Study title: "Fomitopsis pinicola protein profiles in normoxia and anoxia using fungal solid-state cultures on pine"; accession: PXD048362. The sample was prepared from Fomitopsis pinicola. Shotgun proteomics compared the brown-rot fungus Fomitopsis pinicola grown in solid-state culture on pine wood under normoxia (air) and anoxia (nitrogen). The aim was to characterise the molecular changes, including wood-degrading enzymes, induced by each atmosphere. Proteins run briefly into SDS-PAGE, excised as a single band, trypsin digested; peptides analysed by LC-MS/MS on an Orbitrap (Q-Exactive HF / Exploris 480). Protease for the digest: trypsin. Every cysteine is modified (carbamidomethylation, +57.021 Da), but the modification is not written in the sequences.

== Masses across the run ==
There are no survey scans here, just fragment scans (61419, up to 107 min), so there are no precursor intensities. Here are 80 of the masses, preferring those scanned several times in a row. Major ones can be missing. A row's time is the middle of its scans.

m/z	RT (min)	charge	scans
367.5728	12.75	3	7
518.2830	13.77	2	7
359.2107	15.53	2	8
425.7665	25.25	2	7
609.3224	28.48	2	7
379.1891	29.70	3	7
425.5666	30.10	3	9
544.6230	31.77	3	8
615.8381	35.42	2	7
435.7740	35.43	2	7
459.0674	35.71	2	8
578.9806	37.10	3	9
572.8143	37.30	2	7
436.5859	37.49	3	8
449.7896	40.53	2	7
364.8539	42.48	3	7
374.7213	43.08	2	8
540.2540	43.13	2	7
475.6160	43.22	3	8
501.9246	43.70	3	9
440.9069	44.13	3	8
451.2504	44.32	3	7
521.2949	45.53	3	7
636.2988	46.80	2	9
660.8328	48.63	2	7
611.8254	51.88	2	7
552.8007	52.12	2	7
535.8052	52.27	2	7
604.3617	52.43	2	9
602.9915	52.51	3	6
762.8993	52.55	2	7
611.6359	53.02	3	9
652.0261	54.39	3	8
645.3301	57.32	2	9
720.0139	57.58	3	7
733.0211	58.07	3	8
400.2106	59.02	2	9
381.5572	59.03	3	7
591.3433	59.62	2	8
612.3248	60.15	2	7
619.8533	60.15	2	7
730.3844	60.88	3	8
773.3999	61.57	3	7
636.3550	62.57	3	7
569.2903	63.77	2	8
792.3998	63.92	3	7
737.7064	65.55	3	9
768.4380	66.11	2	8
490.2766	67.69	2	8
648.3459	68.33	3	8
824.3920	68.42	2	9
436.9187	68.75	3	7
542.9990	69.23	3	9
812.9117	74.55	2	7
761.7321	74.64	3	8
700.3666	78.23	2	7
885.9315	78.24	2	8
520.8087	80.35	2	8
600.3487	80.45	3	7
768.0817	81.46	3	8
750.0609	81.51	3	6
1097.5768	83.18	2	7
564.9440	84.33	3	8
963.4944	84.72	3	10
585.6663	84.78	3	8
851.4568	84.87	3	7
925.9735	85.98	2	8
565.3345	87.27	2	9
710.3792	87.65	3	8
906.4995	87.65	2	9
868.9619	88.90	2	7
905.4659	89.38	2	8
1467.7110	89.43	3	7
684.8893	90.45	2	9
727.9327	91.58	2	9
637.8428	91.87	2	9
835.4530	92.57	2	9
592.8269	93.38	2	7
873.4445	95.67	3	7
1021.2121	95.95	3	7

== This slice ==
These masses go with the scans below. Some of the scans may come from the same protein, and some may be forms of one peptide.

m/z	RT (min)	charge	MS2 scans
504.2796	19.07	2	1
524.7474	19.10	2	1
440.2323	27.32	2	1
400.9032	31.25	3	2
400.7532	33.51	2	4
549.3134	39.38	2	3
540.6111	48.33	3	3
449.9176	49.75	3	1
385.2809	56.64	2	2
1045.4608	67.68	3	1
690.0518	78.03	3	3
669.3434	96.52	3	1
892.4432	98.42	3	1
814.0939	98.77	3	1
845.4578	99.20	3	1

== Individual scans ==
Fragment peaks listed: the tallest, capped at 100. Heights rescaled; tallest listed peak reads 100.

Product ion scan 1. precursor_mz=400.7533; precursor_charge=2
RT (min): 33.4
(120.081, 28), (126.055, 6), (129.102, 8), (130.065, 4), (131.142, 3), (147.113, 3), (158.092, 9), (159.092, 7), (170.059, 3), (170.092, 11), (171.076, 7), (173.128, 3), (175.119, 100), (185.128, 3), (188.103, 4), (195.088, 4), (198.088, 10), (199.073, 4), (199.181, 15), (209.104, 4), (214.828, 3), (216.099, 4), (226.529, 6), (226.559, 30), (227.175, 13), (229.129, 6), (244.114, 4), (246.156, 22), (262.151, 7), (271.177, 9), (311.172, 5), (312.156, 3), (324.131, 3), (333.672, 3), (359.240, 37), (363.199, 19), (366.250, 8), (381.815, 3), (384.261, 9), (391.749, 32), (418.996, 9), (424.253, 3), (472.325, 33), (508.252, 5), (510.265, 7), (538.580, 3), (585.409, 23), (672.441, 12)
Proposed peptide: QSLLIAR 95%
From: malate synthase (FOMPIDRAFT_1021806, S8FTN2, Fomitopsis schrenkii)
Peaks accounted for:
* 158.092 = y1-NH3
* 175.119 = y1
* 185.128 = internal IA
* 188.103 = a2
* 198.088 = b2-H2O
* 199.073 = b2-NH3
* 199.181 = internal LL-CO
* 216.099 = b2
* 227.175 = internal LL
* 229.129 = y2-NH3
* 246.156 = y2
* 311.172 = b3-H2O
* 312.156 = b3-NH3
* 359.240 = y3
* 391.749 = prec-H2O++
* 424.253 = b4-H2O
* 472.325 = y4
* 585.409 = y5
* 672.441 = y6

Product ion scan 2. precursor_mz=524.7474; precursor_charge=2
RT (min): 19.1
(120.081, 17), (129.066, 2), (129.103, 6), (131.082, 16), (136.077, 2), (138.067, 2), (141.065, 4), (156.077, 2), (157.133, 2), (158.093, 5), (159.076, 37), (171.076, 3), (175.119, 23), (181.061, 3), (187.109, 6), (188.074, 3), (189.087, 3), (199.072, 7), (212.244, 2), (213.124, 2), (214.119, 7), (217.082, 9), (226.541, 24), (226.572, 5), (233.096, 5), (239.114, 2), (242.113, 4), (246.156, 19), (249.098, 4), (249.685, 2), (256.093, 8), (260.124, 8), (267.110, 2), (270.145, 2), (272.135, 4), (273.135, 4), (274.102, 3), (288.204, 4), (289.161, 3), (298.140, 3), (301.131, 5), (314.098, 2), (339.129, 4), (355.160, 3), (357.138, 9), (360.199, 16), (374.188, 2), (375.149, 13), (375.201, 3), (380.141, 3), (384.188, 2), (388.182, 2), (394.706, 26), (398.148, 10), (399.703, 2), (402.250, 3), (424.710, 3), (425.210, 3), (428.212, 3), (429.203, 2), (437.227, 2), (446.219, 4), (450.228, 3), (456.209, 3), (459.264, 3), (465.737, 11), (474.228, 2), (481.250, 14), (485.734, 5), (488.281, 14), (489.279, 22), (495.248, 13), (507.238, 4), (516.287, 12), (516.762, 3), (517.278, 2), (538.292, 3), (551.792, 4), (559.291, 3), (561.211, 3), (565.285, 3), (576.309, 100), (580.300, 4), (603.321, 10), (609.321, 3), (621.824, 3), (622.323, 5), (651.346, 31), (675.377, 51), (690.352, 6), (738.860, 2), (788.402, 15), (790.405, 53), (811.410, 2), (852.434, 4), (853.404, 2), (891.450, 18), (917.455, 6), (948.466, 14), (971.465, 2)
Proposed peptide: MEHYLEAR 99%
From: malate synthase (FOMPIDRAFT_1021806, S8FTN2, Fomitopsis schrenkii)
Peaks accounted for:
* 136.077 = Imm-Y
* 158.093 = y1-NH3
* 175.119 = y1
* 233.096 = a2
* 246.156 = y2
* 375.201 = y3
* 380.141 = b3-H2O
* 394.706 = y6++
* 398.148 = b3
* 488.281 = y4
* 561.211 = b4
* 651.346 = y5
* 788.402 = y6
* 917.455 = y7
Likely interfering peptide: TGTDVSSNLR, 2+, precursor 525.26. Ions: b2 159.076, b3 260.124, y2 288.204, b4 375.149, y4 489.279, y5 576.309, y6 675.377, y7 790.405, y8 891.450

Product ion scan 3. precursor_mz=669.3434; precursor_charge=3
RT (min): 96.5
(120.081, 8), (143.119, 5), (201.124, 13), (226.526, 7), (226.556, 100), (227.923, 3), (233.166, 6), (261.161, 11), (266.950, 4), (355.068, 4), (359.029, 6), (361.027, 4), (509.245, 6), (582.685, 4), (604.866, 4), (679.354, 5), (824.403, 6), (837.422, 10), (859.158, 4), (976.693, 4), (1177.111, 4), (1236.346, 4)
Proposed peptide: LFVPPNMADAISAAVYNGR 60%
From: Uncharacterized protein (DAEQUDRAFT_743914, A0A165SLQ8, Daedalea quercina), if the peptide is right
Peaks accounted for:
* 120.081 = Imm-F
* 233.166 = a2
* 261.161 = b2
* 509.245 = y4
* 679.354 = y6
* 837.422 = y8

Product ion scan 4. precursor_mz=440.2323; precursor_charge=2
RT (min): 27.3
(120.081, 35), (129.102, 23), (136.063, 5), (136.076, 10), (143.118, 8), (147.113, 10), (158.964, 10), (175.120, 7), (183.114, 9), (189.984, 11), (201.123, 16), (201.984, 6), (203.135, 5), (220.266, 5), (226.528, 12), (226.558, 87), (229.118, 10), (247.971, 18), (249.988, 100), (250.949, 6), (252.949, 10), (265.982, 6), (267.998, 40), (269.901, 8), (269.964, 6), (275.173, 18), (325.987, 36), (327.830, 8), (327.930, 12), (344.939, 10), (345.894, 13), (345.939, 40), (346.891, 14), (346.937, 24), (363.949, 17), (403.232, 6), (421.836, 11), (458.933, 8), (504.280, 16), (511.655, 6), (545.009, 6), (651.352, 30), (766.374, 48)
Proposed peptide: IDFTQGAK 99%
From: malate synthase (FOMPIDRAFT_1021806, S8FTN2, Fomitopsis schrenkii)
Peaks accounted for:
* 120.081 = Imm-F
* 129.102 = y1-H2O
* 147.113 = y1
* 201.123 = a2
* 229.118 = b2
* 275.173 = y3
* 403.232 = y4
* 504.280 = y5
* 651.352 = y6
* 766.374 = y7

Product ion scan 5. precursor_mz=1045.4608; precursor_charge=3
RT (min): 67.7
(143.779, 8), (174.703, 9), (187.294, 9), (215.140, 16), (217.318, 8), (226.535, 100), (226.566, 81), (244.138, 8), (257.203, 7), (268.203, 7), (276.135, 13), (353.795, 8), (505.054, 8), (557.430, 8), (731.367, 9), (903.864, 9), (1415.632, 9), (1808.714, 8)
Proposed peptide: none found

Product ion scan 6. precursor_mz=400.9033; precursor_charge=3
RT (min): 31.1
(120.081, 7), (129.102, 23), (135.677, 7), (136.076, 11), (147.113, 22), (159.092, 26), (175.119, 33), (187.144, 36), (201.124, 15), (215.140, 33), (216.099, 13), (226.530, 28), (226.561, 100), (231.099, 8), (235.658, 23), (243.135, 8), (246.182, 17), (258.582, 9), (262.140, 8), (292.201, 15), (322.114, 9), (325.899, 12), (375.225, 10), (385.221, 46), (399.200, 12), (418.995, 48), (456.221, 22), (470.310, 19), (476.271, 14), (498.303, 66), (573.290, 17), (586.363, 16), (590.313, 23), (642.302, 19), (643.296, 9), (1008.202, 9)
Proposed peptide: LRDLINTEVK 99%
From: Uncharacterized protein (DAEQUDRAFT_743914, A0A165SLQ8, Daedalea quercina)
Peaks accounted for:
* 129.102 = y1-H2O
* 147.113 = y1
* 246.182 = y2
* 375.225 = y3
* 385.221 = b3
* 470.310 = a4
* 476.271 = y4
* 498.303 = b4
* 573.290 = y5-NH3
* 590.313 = y5

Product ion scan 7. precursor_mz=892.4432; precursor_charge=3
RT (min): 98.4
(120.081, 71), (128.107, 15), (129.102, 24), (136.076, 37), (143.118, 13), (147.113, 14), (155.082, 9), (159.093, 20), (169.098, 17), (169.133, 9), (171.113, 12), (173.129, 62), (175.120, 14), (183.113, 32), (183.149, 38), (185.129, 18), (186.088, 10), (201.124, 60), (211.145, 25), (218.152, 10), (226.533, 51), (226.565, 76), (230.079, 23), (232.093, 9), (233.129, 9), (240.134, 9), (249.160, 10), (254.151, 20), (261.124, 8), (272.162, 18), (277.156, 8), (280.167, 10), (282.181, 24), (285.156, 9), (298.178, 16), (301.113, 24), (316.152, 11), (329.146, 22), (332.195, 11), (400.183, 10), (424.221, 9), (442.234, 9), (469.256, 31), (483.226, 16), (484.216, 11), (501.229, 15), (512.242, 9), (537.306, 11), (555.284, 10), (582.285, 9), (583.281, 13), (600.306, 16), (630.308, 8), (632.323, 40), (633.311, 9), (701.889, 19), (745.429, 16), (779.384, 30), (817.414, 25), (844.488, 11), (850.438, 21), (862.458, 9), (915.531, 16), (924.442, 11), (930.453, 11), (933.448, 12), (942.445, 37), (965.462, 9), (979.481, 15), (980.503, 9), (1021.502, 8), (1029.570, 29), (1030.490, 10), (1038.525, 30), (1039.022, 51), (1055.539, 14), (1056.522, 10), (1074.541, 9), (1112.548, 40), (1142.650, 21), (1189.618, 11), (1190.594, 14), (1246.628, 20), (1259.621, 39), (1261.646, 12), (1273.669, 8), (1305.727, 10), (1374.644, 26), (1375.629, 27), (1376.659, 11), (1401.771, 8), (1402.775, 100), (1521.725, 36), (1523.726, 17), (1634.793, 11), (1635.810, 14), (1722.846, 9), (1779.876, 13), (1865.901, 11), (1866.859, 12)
Proposed peptide: VTVDNAPLSGSLFDFGLYFYHNAK 99%
From: malate synthase (FOMPIDRAFT_1021806, S8FTN2, Fomitopsis schrenkii)
Peaks accounted for:
* 120.081 = Imm-F
* 129.102 = y1-H2O
* 136.076 = Imm-Y
* 147.113 = y1
* 173.129 = a2
* 183.113 = b2-H2O
* 201.124 = b2
* 218.152 = y2
* 232.093 = internal SGS
* 280.167 = internal PLS-H2O
* 282.181 = b3-H2O
* 298.178 = internal PLS
* 301.113 = internal DNA
* 316.152 = internal TVD
* 329.146 = internal VDN
* 332.195 = y3
* 400.183 = internal VDNA
* 424.221 = internal LYF
* 442.234 = internal PLSGS
* 469.256 = y4
* 512.242 = b5-NH3
* 582.285 = b6-H2O
* 583.281 = b6-NH3
* 600.306 = b6
* 630.308 = y10++
* 632.323 = y5
* 779.384 = y6
* 924.442 = y16-H2O++
* 933.448 = y16++
* 942.445 = y7
* 1038.525 = y18++
* 1039.022 = y18++ isotope
* 1055.539 = y8
* 1112.548 = y9
* 1259.621 = y10
* 1374.644 = y11
* 1521.725 = y12
* 1634.793 = y13
* 1635.810 = y13 isotope
* 1865.901 = y16

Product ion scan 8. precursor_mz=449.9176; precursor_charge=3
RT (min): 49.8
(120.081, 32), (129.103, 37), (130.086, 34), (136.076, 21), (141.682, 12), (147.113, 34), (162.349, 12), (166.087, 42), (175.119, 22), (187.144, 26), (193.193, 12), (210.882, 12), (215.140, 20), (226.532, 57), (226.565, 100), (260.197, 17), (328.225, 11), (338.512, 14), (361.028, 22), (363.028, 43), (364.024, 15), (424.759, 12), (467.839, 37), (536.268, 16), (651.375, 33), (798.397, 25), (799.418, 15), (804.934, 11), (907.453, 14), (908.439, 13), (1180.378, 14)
Proposed peptide: none found

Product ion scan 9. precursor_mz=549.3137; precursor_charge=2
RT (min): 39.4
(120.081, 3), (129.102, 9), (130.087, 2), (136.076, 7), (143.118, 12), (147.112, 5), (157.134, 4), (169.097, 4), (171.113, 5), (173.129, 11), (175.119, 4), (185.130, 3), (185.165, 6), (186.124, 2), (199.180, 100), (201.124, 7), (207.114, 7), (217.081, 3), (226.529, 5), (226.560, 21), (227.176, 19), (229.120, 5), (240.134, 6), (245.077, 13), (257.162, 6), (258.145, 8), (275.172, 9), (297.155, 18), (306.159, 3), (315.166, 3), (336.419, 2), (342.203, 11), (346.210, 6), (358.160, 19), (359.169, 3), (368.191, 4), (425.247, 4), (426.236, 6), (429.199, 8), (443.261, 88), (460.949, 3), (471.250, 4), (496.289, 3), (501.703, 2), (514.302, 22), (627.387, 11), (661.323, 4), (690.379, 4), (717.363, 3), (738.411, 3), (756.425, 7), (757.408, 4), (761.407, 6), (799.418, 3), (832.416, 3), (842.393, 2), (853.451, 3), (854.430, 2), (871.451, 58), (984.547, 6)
Proposed peptide: LIDELAPAQK 99%
From: malate synthase (FOMPIDRAFT_1021806, S8FTN2, Fomitopsis schrenkii)
Peaks accounted for:
* 129.102 = y1-H2O
* 130.087 = y1-NH3
* 147.112 = y1
* 157.134 = internal LA-CO
* 169.097 = internal AP
* 185.130 = internal LA
* 199.180 = a2
* 201.124 = internal ID-CO
* 217.081 = internal DE-CO
* 227.176 = b2
* 229.120 = internal ID
* 240.134 = internal APA
* 245.077 = internal DE
* 257.162 = y2-H2O
* 258.145 = y2-NH3
* 275.172 = y2
* 297.155 = internal PAQ
* 342.203 = b3
* 346.210 = y3
* 358.160 = internal IDE
* 368.191 = internal APAQ
* 426.236 = y4-NH3
* 429.199 = internal DELA
* 443.261 = y4
* 471.250 = b4
* 514.302 = y5
* 627.387 = y6
* 738.411 = y7-H2O
* 756.425 = y7
* 853.451 = y8-H2O
* 854.430 = y8-NH3
* 871.451 = y8
* 984.547 = y9

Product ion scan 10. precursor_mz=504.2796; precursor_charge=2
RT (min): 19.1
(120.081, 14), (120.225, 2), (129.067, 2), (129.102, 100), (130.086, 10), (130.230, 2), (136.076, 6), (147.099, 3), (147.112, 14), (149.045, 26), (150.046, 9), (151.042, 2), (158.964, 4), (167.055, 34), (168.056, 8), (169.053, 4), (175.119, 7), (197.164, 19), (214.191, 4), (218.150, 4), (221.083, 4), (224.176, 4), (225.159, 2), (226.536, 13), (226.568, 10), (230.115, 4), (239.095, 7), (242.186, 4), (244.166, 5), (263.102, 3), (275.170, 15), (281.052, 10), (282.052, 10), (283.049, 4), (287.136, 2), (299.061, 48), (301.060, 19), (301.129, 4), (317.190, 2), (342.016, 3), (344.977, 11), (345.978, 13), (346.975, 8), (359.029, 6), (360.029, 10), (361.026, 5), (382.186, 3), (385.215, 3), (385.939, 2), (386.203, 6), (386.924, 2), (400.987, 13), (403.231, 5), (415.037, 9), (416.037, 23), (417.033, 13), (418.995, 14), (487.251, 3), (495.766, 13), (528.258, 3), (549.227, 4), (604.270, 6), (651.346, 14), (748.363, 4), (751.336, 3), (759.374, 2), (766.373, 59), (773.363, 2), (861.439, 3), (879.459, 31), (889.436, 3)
Against scan 4, the neutral mass is about 128.09 Da heavier. The peaks in common include scan 4's y1, y3, y4, y6 and y7.
Proposed peptide: KIDFTQGAK 99%
From: malate synthase (FOMPIDRAFT_1021806, S8FTN2, Fomitopsis schrenkii)
Peaks accounted for:
* 120.081 = Imm-F
* 129.102 = y1-H2O
* 130.086 = y1-NH3
* 147.112 = y1
* 214.191 = a2
* 218.150 = y2
* 224.176 = b2-H2O
* 225.159 = b2-NH3
* 242.186 = b2
* 275.170 = y3
* 287.136 = internal TQG
* 386.203 = y4-NH3
* 403.231 = y4
* 487.251 = b4-NH3
* 495.766 = prec-NH3++
* 651.346 = y6
* 748.363 = y7-H2O
* 766.373 = y7
* 861.439 = b8
* 879.459 = y8

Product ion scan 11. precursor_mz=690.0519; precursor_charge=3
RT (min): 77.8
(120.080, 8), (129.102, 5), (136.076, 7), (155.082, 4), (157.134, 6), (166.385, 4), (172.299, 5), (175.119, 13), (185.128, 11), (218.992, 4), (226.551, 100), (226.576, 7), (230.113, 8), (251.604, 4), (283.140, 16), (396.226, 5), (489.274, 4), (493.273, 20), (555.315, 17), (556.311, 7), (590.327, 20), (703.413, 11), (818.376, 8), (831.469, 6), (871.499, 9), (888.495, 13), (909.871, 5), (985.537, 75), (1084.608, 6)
Proposed peptide: IAAADLLSTQVPGQITSAGVR 99%
From: malate synthase (FOMPIDRAFT_1021806, S8FTN2, Fomitopsis schrenkii)
Peaks accounted for:
* 155.082 = internal PG
* 157.134 = a2
* 175.119 = y1
* 185.128 = b2
* 230.113 = internal TQ
* 283.140 = internal PGQ
* 396.226 = internal PGQI
* 489.274 = y5
* 493.273 = y10++
* 555.315 = b6
* 590.327 = y6
* 703.413 = y7
* 831.469 = y8
* 888.495 = y9
* 985.537 = y10
* 1084.608 = y11

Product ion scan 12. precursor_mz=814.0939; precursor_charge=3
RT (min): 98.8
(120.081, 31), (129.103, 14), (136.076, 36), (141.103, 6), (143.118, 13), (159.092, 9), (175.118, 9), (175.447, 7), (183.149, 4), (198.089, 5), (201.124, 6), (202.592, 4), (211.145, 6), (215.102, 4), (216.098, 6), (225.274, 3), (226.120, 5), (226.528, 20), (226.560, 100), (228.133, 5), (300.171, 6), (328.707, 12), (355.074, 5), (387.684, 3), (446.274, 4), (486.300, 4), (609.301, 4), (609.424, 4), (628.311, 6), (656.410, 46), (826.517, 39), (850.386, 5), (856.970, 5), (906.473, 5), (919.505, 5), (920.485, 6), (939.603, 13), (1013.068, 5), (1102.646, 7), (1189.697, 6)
Proposed peptide: LWNDVFNFSQSYIGIPLGTIR 90%
From: malate synthase (FOMPIDRAFT_1021806, S8FTN2, Fomitopsis schrenkii)
Peaks accounted for:
* 120.081 = Imm-F
* 136.076 = Imm-Y
* 159.092 = Imm-W
* 175.118 = y1
* 183.149 = internal IP-CO
* 198.089 = internal SQ-H2O
* 211.145 = internal IP
* 215.102 = internal DV
* 216.098 = internal SQ
* 300.171 = b2
* 328.707 = y6++
* 446.274 = y4
* 628.311 = b5
* 656.410 = y6
* 826.517 = y8
* 939.603 = y9
* 1189.697 = y11

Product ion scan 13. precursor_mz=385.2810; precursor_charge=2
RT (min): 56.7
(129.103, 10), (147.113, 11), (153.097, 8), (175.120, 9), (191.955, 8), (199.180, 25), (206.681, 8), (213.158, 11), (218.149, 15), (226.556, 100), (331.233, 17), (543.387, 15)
Proposed peptide: LLIVLAK 85%
From: Uncharacterized protein (DAEQUDRAFT_743914, A0A165SLQ8, Daedalea quercina)
Peaks accounted for:
* 129.103 = y1-H2O
* 147.113 = y1
* 199.180 = a2
* 218.149 = y2
* 331.233 = y3
* 543.387 = y5

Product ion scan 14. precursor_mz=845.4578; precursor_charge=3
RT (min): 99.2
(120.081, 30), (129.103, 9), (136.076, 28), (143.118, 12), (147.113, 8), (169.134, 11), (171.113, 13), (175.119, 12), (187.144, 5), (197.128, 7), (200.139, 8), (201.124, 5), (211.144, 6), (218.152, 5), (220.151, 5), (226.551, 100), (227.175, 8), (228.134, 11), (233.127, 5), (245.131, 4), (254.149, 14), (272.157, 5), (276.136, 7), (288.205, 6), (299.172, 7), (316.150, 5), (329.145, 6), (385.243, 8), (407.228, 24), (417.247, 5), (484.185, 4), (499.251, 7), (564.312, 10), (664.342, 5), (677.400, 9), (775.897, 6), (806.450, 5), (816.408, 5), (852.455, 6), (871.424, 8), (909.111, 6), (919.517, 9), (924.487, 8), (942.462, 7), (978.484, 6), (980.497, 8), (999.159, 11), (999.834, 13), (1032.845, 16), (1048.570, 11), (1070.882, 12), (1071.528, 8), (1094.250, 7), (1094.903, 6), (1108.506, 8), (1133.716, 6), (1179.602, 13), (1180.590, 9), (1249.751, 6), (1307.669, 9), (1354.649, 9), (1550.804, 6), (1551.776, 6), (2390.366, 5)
Proposed peptide: ATVLIETLPAAFQMEEILFELR 98%
From: malate synthase (FOMPIDRAFT_1021806, S8FTN2, Fomitopsis schrenkii)
Peaks accounted for:
* 120.081 = Imm-F
* 175.119 = y1
* 254.149 = b3-H2O
* 272.157 = b3
* 288.205 = y2
* 385.243 = b4
* 417.247 = y3
* 564.312 = y4
* 677.400 = y5
* 919.517 = y7
* 1048.570 = y8
* 1179.602 = y9
* 1307.669 = y10

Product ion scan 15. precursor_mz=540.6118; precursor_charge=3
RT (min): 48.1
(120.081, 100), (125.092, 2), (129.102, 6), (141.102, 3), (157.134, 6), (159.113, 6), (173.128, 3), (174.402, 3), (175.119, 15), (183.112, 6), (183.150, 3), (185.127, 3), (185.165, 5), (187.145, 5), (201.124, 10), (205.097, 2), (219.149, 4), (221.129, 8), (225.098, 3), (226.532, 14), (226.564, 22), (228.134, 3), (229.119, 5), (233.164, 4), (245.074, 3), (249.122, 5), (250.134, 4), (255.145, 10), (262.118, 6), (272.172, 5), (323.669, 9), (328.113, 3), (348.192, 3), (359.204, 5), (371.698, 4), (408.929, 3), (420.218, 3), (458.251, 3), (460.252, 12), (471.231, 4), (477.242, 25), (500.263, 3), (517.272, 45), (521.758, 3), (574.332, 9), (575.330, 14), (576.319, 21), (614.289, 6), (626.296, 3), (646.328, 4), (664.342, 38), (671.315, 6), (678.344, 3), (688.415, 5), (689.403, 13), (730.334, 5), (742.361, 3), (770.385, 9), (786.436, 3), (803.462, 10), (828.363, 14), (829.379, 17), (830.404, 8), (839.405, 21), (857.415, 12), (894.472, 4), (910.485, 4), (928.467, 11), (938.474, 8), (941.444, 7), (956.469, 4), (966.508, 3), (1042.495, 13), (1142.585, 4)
Proposed peptide: FLSHEGVSVFGTSPR 99%
From: Acetoacetate-CoA ligase (DAEQUDRAFT_755635, A0A165SD11, Daedalea quercina)
Peaks accounted for:
* 120.081 = Imm-F
* 173.128 = internal LS-CO
* 175.119 = y1
* 183.112 = internal LS-H2O
* 201.124 = internal LS
* 205.097 = internal FG
* 225.098 = internal SH
* 233.164 = a2
* 250.134 = y5-H2O++
* 255.145 = y2-NH3
* 272.172 = y2
* 323.669 = y6-H2O++
* 348.192 = b3
* 359.204 = y3
* 460.252 = y4
* 517.272 = y5
* 614.289 = b5
* 646.328 = y6-H2O
* 664.342 = y6
* 671.315 = b6
* 770.385 = b7
* 839.405 = b8-H2O
* 857.415 = b8
* 938.474 = b9-H2O

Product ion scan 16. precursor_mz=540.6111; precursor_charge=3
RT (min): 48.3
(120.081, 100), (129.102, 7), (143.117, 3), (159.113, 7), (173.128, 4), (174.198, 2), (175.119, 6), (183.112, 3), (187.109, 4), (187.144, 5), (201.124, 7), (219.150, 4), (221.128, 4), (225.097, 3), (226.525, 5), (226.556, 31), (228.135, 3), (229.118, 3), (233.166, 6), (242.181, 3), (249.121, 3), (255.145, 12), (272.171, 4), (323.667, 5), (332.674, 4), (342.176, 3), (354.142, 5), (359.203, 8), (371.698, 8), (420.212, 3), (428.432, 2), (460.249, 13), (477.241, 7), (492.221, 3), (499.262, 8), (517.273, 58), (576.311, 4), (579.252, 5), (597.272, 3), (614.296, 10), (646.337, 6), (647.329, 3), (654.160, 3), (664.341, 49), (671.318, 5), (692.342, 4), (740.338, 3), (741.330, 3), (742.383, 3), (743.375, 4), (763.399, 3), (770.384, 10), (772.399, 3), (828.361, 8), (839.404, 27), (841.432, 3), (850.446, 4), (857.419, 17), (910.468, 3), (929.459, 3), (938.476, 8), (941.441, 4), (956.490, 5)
Same precursor as scan 15 and at about the same time. Recurring here: scan 15's b7, b8, y1, y2, y3, y4, y5 and y6.
Proposed peptide: FLSHEGVSVFGTSPR 99%
From: Acetoacetate-CoA ligase (DAEQUDRAFT_755635, A0A165SD11, Daedalea quercina)
Peaks accounted for:
* 120.081 = Imm-F
* 159.113 = internal VS-CO
* 173.128 = internal LS-CO
* 175.119 = y1
* 183.112 = internal LS-H2O
* 187.109 = internal VS
* 201.124 = internal LS
* 225.097 = internal SH
* 233.166 = a2
* 255.145 = y2-NH3
* 272.171 = y2
* 323.667 = y6-H2O++
* 332.674 = y6++
* 342.176 = y3-NH3
* 354.142 = internal SHE
* 359.203 = y3
* 420.212 = b8-H2O++
* 460.249 = y4
* 499.262 = y5-H2O
* 517.273 = y5
* 614.296 = b5
* 646.337 = y6-H2O
* 664.341 = y6
* 671.318 = b6
* 763.399 = y7
* 770.384 = b7
* 839.404 = b8-H2O
* 850.446 = y8
* 857.419 = b8
* 938.476 = b9-H2O
* 956.490 = b9

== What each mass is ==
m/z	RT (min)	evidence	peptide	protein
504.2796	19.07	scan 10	KIDFTQGAK	malate synthase (S8FTN2)
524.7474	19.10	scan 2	MEHYLEAR	malate synthase (S8FTN2)
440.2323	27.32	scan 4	IDFTQGAK	malate synthase (S8FTN2)
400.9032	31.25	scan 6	LRDLINTEVK	Uncharacterized protein (A0A165SLQ8)
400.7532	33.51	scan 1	QSLLIAR	malate synthase (S8FTN2)
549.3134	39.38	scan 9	LIDELAPAQK	malate synthase (S8FTN2)
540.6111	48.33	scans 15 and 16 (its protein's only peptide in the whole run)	FLSHEGVSVFGTSPR	Acetoacetate-CoA ligase (A0A165SD11) (rests on one peptide)
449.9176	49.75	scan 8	unknown	-
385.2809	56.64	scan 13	LLIVLAK	Uncharacterized protein (A0A165SLQ8)
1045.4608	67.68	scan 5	unknown	-
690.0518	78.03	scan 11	IAAADLLSTQVPGQITSAGVR	malate synthase (S8FTN2)
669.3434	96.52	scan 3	LFVPPNMADAISAAVYNGR (uncertain)	Uncharacterized protein (A0A165SLQ8), if the peptide is right
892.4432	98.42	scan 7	VTVDNAPLSGSLFDFGLYFYHNAK	malate synthase (S8FTN2)
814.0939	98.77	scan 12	LWNDVFNFSQSYIGIPLGTIR	malate synthase (S8FTN2)
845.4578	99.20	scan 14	ATVLIETLPAAFQMEEILFELR	malate synthase (S8FTN2)

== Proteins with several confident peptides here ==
- Scans 1, 2, 4, 7, 9, 10, 11, 12 and 14: 9 peptides of malate synthase (FOMPIDRAFT_1021806, S8FTN2, Fomitopsis schrenkii). These scans cover residues 40-46, 139-147, 172-195, 211-261, 394-414 and 478-487 of its 539 residues.
- Scans 6 and 13: 2 peptides of Uncharacterized protein (DAEQUDRAFT_743914, A0A165SLQ8, Daedalea quercina). These scans cover residues 290-296 and 397-406 of its 430 residues. Scan 3 may belong here too.